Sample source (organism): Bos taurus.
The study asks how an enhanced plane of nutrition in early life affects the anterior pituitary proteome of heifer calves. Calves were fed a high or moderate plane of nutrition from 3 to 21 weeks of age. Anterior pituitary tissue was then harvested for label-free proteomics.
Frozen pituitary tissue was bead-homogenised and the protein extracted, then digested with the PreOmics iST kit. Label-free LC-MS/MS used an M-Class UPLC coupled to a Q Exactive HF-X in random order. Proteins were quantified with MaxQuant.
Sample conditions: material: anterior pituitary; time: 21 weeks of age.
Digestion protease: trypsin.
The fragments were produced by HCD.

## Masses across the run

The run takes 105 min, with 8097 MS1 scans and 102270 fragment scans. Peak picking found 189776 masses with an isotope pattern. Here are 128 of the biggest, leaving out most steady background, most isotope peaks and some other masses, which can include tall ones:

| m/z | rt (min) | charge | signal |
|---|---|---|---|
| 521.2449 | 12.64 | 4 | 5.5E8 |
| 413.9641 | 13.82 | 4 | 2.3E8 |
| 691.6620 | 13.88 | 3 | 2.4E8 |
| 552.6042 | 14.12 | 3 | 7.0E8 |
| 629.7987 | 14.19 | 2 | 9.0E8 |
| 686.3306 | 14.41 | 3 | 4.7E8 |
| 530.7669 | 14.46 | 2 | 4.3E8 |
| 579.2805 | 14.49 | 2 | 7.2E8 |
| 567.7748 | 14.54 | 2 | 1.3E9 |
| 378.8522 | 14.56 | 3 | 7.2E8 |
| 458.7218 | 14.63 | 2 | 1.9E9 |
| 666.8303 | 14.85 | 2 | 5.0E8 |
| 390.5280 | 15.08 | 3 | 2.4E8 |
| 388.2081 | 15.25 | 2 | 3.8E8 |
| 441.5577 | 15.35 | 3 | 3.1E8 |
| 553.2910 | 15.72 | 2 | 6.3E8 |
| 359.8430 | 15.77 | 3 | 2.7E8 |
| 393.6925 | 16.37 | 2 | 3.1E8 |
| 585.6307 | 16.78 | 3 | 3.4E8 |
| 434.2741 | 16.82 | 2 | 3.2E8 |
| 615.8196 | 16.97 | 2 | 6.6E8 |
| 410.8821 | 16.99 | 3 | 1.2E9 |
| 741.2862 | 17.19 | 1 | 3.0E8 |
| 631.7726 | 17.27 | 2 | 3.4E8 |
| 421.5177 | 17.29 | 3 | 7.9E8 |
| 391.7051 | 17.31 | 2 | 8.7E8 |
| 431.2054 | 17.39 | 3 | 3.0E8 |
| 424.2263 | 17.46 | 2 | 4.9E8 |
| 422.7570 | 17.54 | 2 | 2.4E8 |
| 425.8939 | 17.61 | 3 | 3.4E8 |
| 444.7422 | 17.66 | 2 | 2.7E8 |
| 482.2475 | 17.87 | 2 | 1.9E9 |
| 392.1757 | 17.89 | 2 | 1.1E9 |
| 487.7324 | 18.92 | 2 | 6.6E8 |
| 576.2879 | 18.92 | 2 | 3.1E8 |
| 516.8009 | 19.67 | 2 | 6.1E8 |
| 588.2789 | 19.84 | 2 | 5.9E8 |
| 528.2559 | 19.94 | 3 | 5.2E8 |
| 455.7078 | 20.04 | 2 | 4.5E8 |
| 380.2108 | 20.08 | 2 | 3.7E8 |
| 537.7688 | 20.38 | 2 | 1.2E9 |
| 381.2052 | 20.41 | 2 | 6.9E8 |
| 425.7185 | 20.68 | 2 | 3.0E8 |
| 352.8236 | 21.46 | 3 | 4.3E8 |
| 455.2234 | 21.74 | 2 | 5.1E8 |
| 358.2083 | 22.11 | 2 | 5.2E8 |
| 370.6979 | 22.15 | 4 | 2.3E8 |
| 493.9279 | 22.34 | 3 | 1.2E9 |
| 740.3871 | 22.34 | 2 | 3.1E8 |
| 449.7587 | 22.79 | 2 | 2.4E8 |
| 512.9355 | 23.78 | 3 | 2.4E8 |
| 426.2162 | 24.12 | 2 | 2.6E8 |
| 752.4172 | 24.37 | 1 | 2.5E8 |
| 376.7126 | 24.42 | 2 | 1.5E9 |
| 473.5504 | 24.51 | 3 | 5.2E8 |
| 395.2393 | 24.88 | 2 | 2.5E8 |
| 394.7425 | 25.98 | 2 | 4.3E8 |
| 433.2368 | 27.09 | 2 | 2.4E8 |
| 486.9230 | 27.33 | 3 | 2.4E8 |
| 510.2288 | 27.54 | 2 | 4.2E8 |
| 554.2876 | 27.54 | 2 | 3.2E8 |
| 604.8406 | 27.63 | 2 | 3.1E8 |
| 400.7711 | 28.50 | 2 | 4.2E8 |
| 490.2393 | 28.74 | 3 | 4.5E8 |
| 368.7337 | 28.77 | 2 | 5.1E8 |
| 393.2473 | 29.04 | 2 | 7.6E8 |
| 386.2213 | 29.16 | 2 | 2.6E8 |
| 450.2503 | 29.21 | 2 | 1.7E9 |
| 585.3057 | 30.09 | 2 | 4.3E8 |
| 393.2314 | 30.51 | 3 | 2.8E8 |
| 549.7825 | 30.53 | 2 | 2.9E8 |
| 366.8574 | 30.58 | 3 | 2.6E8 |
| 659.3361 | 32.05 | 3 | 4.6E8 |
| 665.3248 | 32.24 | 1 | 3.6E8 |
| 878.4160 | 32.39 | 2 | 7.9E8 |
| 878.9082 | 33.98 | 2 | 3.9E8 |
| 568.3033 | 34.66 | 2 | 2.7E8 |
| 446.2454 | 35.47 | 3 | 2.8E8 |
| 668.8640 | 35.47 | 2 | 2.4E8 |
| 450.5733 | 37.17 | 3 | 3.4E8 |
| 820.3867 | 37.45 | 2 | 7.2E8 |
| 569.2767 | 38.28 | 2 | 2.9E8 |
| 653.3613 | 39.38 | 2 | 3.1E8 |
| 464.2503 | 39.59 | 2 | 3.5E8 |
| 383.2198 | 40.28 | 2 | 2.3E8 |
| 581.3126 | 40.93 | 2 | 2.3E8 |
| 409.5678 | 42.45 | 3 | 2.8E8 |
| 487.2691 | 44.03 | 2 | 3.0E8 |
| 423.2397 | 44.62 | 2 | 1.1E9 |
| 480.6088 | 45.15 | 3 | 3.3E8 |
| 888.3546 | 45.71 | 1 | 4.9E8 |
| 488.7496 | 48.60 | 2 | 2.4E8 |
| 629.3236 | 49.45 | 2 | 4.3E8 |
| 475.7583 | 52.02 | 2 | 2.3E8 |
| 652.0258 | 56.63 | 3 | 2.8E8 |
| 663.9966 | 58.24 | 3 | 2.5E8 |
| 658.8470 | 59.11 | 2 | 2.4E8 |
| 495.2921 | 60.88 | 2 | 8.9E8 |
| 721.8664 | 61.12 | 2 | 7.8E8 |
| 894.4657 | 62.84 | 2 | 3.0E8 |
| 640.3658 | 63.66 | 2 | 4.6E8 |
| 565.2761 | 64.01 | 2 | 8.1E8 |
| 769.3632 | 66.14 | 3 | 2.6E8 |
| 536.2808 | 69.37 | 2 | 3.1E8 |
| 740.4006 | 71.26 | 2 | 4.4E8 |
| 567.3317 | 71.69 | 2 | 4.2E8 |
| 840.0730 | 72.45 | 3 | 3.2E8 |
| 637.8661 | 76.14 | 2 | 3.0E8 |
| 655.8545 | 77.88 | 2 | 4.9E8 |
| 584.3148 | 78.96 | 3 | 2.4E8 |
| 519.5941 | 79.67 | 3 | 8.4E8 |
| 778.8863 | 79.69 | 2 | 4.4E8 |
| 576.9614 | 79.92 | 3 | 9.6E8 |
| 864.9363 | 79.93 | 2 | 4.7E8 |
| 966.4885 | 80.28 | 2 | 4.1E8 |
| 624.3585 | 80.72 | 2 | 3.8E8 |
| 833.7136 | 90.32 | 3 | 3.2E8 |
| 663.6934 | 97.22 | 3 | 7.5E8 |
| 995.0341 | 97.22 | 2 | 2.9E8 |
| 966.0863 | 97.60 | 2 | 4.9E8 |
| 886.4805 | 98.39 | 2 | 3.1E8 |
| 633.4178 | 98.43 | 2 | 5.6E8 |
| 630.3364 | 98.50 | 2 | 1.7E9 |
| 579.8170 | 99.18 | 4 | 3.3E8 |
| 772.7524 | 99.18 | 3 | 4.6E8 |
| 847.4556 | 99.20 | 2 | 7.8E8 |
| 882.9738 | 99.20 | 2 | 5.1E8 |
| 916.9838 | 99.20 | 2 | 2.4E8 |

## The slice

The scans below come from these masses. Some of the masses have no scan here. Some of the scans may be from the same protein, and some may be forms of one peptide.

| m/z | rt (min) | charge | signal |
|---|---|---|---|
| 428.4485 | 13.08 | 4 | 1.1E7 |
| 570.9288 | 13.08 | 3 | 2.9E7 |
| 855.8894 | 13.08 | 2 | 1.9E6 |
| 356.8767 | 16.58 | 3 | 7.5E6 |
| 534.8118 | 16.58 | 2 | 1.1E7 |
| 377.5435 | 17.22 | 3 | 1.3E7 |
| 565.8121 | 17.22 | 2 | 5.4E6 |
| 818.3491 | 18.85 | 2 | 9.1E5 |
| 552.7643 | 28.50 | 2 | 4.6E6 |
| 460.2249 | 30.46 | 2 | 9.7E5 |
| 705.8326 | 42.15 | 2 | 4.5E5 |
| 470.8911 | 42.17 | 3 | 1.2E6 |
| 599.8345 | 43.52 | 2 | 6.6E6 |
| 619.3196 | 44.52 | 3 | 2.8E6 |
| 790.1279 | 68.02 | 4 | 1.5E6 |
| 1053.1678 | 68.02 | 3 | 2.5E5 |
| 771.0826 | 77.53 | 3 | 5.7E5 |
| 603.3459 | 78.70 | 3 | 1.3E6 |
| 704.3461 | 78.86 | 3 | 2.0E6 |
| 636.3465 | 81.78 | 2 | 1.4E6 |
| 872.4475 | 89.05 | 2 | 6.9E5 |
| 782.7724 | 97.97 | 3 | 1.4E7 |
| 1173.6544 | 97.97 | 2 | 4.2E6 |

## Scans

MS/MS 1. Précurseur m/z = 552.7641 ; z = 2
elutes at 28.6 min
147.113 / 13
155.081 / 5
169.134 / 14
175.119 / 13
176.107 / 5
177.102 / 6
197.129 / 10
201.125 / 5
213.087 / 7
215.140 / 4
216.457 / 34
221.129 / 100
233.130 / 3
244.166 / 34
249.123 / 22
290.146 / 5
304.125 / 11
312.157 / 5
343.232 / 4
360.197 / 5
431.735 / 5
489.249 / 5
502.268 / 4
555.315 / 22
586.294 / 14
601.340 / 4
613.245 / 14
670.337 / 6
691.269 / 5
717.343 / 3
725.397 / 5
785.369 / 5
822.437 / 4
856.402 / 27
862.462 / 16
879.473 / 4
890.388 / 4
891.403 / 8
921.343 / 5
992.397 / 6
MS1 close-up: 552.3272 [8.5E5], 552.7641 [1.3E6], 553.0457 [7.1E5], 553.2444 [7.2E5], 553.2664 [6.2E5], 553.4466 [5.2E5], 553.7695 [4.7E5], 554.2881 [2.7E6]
Fragment assignments:
- y1, 147.113
- int(VP-CO), 169.134
- int(VP), 197.129
- int(DP), 213.087
- a2, 221.129
- y2, 244.166
- b2, 249.123
- int(PDV), 312.157
- y3, 343.232
- y5, 555.315
- y6, 670.337
- y7, 785.369
- y8, 856.402
Putative peptide: TFADDPDVPK
Match confidence: very strong, 99%
Protein: Uridine diphosphate glucose pyrophosphatase NUDT14 (NUDT14, Q05B60)

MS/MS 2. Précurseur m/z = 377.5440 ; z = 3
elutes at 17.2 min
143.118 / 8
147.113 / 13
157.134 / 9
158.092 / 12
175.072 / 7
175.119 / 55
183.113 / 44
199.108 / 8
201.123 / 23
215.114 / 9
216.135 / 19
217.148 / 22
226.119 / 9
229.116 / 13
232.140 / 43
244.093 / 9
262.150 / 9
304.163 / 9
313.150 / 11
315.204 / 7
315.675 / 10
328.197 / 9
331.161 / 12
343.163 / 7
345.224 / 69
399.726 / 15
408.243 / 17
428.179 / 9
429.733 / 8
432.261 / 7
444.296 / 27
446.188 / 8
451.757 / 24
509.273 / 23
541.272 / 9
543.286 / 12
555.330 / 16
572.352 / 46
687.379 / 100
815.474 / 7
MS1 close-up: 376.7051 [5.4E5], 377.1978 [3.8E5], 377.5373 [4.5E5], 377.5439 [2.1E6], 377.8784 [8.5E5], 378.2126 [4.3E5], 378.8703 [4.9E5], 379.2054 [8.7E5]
Fragment assignments:
- y1-NH3, 158.092
- y1, 175.119
- a2, 201.123
- y2-NH3, 215.114
- int(SK), 216.135
- b2, 229.116
- y2, 232.140
- int(DQ), 244.093
- int(DSK-H2O), 313.150
- y3-NH3, 328.197
- int(DSK), 331.161
- int(DQV), 343.163
- y3, 345.224
- y7-NH3++, 399.726
- y7++, 408.243
- y4, 444.296
- int(DSKD), 446.188
- y8++, 451.757
- y9++, 509.273
- y5-NH3, 555.330
- y5, 572.352
- y6, 687.379
- y7, 815.474
Putative peptide: LDSKDQVLGR
Match confidence: very strong, 99%
Protein: Retinoic acid receptor responder protein 2 (RARRES2, Q29RS5)

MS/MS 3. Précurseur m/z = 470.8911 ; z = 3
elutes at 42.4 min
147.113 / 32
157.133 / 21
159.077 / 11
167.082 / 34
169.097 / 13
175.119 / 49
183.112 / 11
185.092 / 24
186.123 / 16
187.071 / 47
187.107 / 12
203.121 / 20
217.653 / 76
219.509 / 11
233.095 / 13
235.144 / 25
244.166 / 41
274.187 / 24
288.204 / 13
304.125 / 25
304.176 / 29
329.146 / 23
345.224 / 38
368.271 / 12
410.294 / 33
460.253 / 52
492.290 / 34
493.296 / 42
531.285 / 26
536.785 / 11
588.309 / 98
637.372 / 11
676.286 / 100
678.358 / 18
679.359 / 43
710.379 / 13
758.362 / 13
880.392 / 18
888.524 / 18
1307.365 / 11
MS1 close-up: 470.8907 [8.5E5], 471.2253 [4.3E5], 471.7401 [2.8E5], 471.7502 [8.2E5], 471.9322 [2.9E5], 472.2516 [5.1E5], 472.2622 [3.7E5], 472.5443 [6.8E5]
Fragment assignments:
- y1, 175.119
- y2, 274.187
- b2, 304.176
- y4, 460.253
- y5, 531.285
- y6, 588.309
- b5, 676.286
Putative peptide: RFPC[Carbamidomethyl]DFGAGEVR
Match confidence: very strong, 99%
Protein: FRAS1-related extracellular matrix protein 2 (FREM2, F1MFH3)

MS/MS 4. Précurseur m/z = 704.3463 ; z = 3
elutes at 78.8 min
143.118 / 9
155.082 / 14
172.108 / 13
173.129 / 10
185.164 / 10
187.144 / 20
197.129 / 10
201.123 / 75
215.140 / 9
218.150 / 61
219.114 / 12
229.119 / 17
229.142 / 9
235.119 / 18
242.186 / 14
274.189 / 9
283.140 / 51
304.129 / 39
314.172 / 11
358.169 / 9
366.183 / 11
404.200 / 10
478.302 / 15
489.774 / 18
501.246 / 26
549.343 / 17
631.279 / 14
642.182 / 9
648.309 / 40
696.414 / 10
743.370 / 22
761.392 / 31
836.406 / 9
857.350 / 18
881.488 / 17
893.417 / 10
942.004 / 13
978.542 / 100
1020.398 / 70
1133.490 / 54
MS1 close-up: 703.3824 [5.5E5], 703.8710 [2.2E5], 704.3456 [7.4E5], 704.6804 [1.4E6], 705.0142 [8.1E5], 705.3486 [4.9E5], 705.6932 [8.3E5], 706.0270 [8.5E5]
Fragment assignments:
- int(PG), 155.082
- y2-NH3, 201.123
- y2, 218.150
- int(FA), 219.114
- int(PH), 235.119
- int(IK), 242.186
- int(PGQ), 283.140
- b6++, 304.129
- int(FAF), 366.183
- y4, 478.302
- y9++, 489.774
- int(PGQFA), 501.246
- y5, 549.343
- y6, 696.414
- b8, 857.350
- y8, 881.488
- y9, 978.542
- b9, 1020.398
- b10, 1133.490
Putative peptide: AGEDPHSYYLPGQFAFIKA
Match confidence: very strong, 99%
Protein: Retinoic acid receptor responder protein 2 (RARRES2, Q29RS5)

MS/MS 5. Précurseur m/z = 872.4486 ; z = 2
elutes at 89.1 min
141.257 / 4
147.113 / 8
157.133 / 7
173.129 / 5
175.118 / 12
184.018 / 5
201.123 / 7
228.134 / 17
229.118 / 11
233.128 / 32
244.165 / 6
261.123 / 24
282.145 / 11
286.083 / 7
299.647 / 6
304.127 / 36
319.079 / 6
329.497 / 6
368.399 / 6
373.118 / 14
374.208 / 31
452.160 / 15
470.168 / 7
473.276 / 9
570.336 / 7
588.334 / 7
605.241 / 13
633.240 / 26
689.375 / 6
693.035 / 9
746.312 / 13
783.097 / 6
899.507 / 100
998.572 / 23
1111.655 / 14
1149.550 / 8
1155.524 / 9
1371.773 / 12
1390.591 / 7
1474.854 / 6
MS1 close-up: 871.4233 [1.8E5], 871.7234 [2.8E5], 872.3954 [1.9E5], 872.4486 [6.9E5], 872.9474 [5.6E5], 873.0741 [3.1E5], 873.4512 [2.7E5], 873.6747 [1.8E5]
Fragment assignments:
- y1, 175.118
- int(PY-CO), 233.128
- int(PY), 261.123
- b3, 286.083
- b4, 373.118
- int(PYL), 374.208
- b5-H2O, 452.160
- b5, 470.168
- int(PYLV), 473.276
- y4, 588.334
- a6, 605.241
- b6, 633.240
- y5, 689.375
- b7, 746.312
- y7, 899.507
- y8, 998.572
- y9, 1111.655
- y11, 1371.773
Putative peptide: C[Pyro-carbamidomethyl]AASPYLVPLTLHYR
Match confidence: moderate, 70%
Protein: Uridine diphosphate glucose pyrophosphatase NUDT14 (NUDT14, Q05B60), if the peptide is right

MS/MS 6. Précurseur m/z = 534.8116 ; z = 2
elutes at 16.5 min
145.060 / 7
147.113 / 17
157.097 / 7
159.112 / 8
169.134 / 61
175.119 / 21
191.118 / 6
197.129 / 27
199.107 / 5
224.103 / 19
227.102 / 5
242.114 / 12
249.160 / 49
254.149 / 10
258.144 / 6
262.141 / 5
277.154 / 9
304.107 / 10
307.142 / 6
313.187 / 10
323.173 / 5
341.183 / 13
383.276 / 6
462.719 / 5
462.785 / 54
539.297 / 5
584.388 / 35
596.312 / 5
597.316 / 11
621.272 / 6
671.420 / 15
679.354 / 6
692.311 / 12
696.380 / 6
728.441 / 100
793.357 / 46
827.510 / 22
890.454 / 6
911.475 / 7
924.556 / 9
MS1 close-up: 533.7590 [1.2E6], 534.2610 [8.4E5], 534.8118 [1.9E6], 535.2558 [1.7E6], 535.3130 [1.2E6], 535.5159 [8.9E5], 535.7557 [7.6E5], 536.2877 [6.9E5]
Fragment assignments:
- b2, 145.060
- int(VG), 157.097
- int(PV-CO), 169.134
- y1, 175.119
- int(PV), 197.129
- b3-H2O, 224.103
- b3, 242.114
- int(PVG), 254.149
- a4, 313.187
- b4-H2O, 323.173
- b4, 341.183
- y9++, 462.785
- y5, 584.388
- y6, 671.420
- y7, 728.441
- y8, 827.510
- y9, 924.556
Putative peptide: GSPVGSPALKR
Match confidence: very strong, 99%
Protein: FRAS1-related extracellular matrix protein 2 (FREM2, F1MFH3)

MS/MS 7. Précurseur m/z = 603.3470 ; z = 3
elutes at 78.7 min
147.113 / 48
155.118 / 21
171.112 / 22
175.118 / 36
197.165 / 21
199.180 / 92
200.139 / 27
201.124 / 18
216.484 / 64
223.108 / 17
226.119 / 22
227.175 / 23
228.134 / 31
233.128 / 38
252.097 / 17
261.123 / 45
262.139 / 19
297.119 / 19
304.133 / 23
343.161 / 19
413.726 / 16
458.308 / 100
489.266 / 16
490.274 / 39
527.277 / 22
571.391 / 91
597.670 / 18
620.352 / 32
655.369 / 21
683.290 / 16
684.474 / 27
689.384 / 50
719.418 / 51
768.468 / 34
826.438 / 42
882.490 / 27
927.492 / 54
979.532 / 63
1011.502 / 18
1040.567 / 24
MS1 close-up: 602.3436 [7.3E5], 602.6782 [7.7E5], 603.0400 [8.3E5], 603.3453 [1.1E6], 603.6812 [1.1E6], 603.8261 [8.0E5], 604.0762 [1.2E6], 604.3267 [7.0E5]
Fragment assignments:
- y1, 147.113
- y2, 262.139
- int(NLD), 343.161
- y7++, 413.726
- y4, 489.266
- parent-NH3+++, 597.670
- b6, 655.369
- y6, 689.384
- b7, 768.468
- y7, 826.438
- y8, 927.492
- y9, 1040.567
Putative peptide: KINLDALITHSLNLDK
Match confidence: very strong, 99%
Protein: Alcohol dehydrogenase 6 (class V) (ADH6, A0ABI0P400)

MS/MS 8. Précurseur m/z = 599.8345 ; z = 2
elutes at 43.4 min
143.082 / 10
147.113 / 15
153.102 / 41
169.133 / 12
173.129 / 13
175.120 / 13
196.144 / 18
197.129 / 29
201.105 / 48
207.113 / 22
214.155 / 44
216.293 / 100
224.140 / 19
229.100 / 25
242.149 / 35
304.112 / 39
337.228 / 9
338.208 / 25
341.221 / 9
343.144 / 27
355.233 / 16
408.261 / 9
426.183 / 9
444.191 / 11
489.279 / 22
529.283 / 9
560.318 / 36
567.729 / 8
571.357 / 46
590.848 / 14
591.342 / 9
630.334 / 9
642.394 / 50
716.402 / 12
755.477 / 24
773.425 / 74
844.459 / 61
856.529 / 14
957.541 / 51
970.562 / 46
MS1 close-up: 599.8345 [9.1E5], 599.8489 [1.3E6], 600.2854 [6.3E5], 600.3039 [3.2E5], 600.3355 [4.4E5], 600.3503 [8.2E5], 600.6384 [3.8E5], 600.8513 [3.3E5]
Fragment assignments:
- y1, 175.120
- a2, 201.105
- b2, 229.100
- b3, 343.144
- b4-H2O, 426.183
- b4, 444.191
- y5, 571.357
- y6, 642.394
- y7, 755.477
- y8, 856.529
- y9, 970.562
Putative peptide: PMNTLAPVVTR
Match confidence: very strong, 99%
Protein: FRAS1-related extracellular matrix protein 2 (FREM2, F1MFH3)

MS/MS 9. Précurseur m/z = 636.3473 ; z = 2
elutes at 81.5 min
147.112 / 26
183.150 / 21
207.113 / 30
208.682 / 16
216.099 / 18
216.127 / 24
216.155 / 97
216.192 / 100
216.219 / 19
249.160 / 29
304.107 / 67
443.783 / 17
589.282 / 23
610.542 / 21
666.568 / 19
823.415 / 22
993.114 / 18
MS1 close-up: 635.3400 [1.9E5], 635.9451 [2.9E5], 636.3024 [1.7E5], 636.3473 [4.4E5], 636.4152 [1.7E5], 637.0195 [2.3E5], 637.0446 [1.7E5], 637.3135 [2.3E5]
Fragment assignments:
- y1, 147.112
- b2, 216.099
Putative peptide: TNHLKAKAC[Carbamidomethyl]TK
Match confidence: very weak, 35%
Protein: WAP four-disulfide core domain 10B (WFDC10B, E1B9I3), if the peptide is right

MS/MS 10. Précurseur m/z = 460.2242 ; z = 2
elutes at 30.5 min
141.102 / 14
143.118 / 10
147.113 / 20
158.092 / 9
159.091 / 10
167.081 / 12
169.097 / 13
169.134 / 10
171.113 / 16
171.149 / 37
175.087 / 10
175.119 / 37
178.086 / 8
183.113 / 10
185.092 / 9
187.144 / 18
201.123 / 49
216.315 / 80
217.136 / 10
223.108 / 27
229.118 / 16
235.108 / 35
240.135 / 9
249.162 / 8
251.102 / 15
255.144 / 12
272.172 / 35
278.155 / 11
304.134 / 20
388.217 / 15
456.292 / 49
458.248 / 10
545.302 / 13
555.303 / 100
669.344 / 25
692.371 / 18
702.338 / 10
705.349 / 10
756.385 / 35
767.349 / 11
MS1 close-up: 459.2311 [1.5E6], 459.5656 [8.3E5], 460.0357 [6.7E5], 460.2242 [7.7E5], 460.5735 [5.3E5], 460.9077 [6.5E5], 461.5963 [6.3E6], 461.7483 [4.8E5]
Fragment assignments:
- y1-NH3, 158.092
- immonium W, 159.091
- y1, 175.119
- a2, 223.108
- b2, 251.102
- y2-NH3, 255.144
- y2, 272.172
- y4++, 278.155
- y3, 458.248
- y4, 555.303
- y5, 669.344
- y6, 756.385
Putative peptide: YSNPWPR
Match confidence: very strong, 99%
Protein: Secreted phosphoprotein 24 (SPP2, Q27967)

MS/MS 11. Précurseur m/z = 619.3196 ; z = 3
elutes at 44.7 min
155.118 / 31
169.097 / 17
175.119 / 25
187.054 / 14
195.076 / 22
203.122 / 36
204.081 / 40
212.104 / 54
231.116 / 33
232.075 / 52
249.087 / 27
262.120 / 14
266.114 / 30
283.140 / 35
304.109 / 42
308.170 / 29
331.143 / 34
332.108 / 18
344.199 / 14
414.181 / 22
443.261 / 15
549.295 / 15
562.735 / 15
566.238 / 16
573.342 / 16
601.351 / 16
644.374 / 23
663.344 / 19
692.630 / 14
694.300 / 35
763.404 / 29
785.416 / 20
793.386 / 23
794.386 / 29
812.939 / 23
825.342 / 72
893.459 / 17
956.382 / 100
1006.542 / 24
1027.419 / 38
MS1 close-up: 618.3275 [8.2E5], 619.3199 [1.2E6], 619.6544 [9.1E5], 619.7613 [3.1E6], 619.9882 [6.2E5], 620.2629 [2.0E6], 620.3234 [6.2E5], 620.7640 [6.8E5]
Fragment assignments:
- y1, 175.119
- a2, 204.081
- b2, 232.075
- b3, 331.143
- b4-H2O, 414.181
- y10++, 549.295
- y12++, 663.344
- y14++, 763.404
- y15++, 812.939
Putative peptide: C[Carbamidomethyl]AVTVLDNDALAQRPGR
Match confidence: strong, 90%
Protein: FRAS1-related extracellular matrix protein 2 (FREM2, F1MFH3)
Looks chimeric with: NPAMMQEMMR/2 at m/z 619.76, with b2 212.104, b3 283.140, y4 566.238, y5 694.300, y6 825.342, y7 956.382, y8 1027.419

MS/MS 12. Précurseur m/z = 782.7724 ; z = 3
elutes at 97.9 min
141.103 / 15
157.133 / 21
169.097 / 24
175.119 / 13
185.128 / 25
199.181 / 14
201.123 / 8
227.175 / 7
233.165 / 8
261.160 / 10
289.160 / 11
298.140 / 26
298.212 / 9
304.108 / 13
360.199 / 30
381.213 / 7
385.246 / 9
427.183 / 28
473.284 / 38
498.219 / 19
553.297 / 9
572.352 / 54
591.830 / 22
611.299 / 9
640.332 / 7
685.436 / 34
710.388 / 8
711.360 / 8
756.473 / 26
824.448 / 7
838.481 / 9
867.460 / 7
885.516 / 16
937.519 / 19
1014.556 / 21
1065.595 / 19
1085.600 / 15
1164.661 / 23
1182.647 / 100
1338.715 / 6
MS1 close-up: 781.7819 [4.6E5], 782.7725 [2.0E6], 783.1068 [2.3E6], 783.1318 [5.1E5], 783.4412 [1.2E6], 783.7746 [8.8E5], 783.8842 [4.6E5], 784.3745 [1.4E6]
Fragment assignments:
- int(PA-CO), 141.103
- a2, 157.133
- int(PA), 169.097
- y1, 175.119
- b2, 185.128
- int(LL-CO), 199.181
- int(LS), 201.123
- int(LL), 227.175
- y2, 289.160
- int(PAE), 298.140
- b3, 298.212
- y3, 360.199
- b4, 385.246
- int(PAEE), 427.183
- y4, 473.284
- int(PAEEA), 498.219
- int(PDLAGV), 553.297
- y5, 572.352
- y11++, 591.830
- int(PAEEAI), 611.299
- y6, 685.436
- y7, 756.473
- y8, 885.516
- y9, 1014.556
- b12, 1065.595
- y10, 1085.600
- b13, 1164.661
- y11, 1182.647
Putative peptide: ALLSPDLAGVAGVPAEEAIVLANR
Match confidence: very strong, 99%
Protein: FRAS1-related extracellular matrix protein 2 (FREM2, F1MFH3)

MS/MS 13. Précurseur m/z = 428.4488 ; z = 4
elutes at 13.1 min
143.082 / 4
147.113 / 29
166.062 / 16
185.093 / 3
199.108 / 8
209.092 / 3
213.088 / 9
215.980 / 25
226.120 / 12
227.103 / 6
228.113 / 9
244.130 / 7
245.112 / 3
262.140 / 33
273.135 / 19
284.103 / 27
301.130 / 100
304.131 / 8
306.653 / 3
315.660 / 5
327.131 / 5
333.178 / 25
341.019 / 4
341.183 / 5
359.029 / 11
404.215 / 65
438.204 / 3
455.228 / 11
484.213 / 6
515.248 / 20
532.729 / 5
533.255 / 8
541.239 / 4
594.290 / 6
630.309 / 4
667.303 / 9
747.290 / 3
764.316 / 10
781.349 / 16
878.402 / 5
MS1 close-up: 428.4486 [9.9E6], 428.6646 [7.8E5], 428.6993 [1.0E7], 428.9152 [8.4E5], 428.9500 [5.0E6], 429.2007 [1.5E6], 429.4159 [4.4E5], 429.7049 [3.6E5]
Fragment assignments:
- int(AA), 143.082
- y1, 147.113
- int(PD-CO), 185.093
- int(PE-CO), 199.108
- int(PE-H2O), 209.092
- int(PD), 213.088
- int(PE), 227.103
- y2-H2O, 244.130
- y2-NH3, 245.112
- y2, 262.140
- a2, 273.135
- b2, 301.130
- y6-H2O++, 306.653
- y6++, 315.660
- int(NPD), 327.131
- y3, 333.178
- int(PDK), 341.183
- y4, 404.215
- int(PDKN), 455.228
- b8++, 484.213
- y5-H2O, 515.248
- b9-NH3++, 532.729
- y5, 533.255
- b9++, 541.239
- y6, 630.309
- int(PDKNPD), 667.303
Putative peptide: YHPDKNPDNPEAADK
Match confidence: very strong, 99%
Protein: DnaJ homolog subfamily C member 5 (DNAJC5, Q29455)

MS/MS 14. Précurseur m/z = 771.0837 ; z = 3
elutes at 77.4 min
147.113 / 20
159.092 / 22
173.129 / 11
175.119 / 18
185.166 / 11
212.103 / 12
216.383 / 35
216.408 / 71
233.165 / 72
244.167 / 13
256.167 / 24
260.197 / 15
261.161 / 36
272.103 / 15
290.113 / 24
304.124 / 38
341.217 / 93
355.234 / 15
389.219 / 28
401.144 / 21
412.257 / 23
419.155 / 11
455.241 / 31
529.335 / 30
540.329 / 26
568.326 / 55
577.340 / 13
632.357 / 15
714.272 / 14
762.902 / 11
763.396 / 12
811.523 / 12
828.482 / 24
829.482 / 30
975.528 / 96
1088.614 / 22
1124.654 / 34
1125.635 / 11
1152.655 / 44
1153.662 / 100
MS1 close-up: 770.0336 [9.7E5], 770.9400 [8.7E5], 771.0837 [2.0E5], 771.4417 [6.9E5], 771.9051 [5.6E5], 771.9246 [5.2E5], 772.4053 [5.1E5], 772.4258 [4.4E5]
Fragment assignments:
- y1, 147.113
- immonium W, 159.092
- y2, 244.167
- b3, 256.167
- y3, 341.217
- b4, 355.234
- y4, 412.257
Putative peptide: AAIVWKPGGSFSIEEVEVAPPK
Match confidence: strong, 90%
Protein: Alcohol dehydrogenase 6 (class V) (ADH6, A0ABI0P400)

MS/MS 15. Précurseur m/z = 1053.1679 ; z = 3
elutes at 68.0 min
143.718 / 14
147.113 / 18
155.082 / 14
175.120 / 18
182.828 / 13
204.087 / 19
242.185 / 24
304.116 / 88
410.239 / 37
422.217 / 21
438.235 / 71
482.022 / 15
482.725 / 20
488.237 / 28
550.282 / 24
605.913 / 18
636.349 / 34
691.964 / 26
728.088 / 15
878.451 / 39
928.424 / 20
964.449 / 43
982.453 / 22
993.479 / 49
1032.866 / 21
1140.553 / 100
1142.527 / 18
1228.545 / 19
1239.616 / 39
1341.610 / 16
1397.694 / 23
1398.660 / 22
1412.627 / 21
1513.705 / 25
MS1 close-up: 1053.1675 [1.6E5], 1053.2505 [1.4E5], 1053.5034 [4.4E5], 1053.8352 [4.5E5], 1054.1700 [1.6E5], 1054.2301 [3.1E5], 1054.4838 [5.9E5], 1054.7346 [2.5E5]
Fragment assignments:
- y1, 147.113
- y4, 422.217
- b8-H2O++, 482.725
- y9-H2O++, 488.237
- y5, 550.282
- b6, 636.349
- y8, 878.451
- b8-H2O, 964.449
- b8, 982.453
- y9, 993.479
- y10, 1140.553
- b10-H2O, 1228.545
- y11, 1239.616
- y13, 1397.694
Putative peptide: KGDVVHC[Carbamidomethyl]WYTGTLQDGTVFDTNIQTSSK
Match confidence: strong, 90%
Protein: Peptidyl-prolyl cis-trans isomerase FKBP3 (FKBP3, P26884)

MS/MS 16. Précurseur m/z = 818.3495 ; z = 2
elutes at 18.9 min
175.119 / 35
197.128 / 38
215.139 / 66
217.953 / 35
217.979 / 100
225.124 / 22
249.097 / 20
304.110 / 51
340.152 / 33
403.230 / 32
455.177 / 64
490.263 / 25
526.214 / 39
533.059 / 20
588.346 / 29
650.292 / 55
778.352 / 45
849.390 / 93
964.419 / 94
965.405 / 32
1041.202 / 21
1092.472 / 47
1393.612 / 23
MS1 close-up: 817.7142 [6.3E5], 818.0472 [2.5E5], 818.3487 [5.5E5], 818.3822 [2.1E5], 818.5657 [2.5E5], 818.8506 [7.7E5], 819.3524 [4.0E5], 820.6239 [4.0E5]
Fragment assignments:
- a2, 215.139
- b2-H2O, 225.124
- b3-H2O, 340.152
- y3, 403.230
- b4-H2O, 455.177
- y4, 490.263
- b5-H2O, 526.214
- y5, 650.292
- y6, 778.352
- y7, 849.390
- y8, 964.419
- y9, 1092.472
Putative peptide: ELDDAQDAQC[Carbamidomethyl]SRVE
Match confidence: very strong, 99%
Protein: Retinoic acid receptor responder protein 2 (RARRES2, Q29RS5)

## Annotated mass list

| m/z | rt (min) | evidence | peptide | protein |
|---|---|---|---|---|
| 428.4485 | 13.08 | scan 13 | YHPDKNPDNPEAADK | DNAJC5 |
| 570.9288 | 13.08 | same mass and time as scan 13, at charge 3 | YHPDKNPDNPEAADK | DNAJC5 |
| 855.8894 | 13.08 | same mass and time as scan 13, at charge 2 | YHPDKNPDNPEAADK | DNAJC5 |
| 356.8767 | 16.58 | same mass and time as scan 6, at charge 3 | GSPVGSPALKR | FREM2 |
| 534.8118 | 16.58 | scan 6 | GSPVGSPALKR | FREM2 |
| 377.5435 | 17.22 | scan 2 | LDSKDQVLGR | RARRES2 |
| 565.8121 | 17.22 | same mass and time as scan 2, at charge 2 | LDSKDQVLGR | RARRES2 |
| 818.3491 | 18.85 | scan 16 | ELDDAQDAQC[Carbamidomethyl]SRVE | RARRES2 |
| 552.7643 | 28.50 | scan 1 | TFADDPDVPK | NUDT14 |
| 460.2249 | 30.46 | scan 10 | YSNPWPR | SPP2 |
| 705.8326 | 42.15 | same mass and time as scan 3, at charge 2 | RFPC[Carbamidomethyl]DFGAGEVR | FREM2 |
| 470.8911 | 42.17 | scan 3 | RFPC[Carbamidomethyl]DFGAGEVR | FREM2 |
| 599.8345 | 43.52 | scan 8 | PMNTLAPVVTR | FREM2 |
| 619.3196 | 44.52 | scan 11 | C[Carbamidomethyl]AVTVLDNDALAQRPGR | FREM2 |
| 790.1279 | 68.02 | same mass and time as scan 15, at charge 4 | KGDVVHC[Carbamidomethyl]WYTGTLQDGTVFDTNIQTSSK | FKBP3 |
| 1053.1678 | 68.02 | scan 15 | KGDVVHC[Carbamidomethyl]WYTGTLQDGTVFDTNIQTSSK | FKBP3 |
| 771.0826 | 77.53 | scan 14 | AAIVWKPGGSFSIEEVEVAPPK | ADH6 |
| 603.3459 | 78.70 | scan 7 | KINLDALITHSLNLDK | ADH6 |
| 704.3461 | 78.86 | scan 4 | AGEDPHSYYLPGQFAFIKA | RARRES2 |
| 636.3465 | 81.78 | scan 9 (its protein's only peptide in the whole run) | TNHLKAKAC[Carbamidomethyl]TK (only a guess) | WFDC10B, if the peptide is right (rests on one peptide) |
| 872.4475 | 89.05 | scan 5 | C[Pyro-carbamidomethyl]AASPYLVPLTLHYR (uncertain) | NUDT14, if the peptide is right |
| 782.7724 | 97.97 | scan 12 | ALLSPDLAGVAGVPAEEAIVLANR | FREM2 |
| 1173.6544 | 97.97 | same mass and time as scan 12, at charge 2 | ALLSPDLAGVAGVPAEEAIVLANR | FREM2 |

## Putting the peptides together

- Scans 2, 4 and 16: 3 peptides of Retinoic acid receptor responder protein 2 (RARRES2, Q29RS5). These scans cover residues 104-113, 126-139 and 141-159 of its 162 residues.
- Scans 3, 6, 8, 11 and 12: 5 peptides of FRAS1-related extracellular matrix protein 2 (FREM2, F1MFH3). These scans cover residues 54-77, 105-121, 126-137, 290-300 and 433-443 of its 3172 residues.
- Scans 7 and 14: 2 peptides of Alcohol dehydrogenase 6 (class V) (ADH6, A0ABI0P400). These scans cover residues 12-33 and 340-355 of its 427 residues.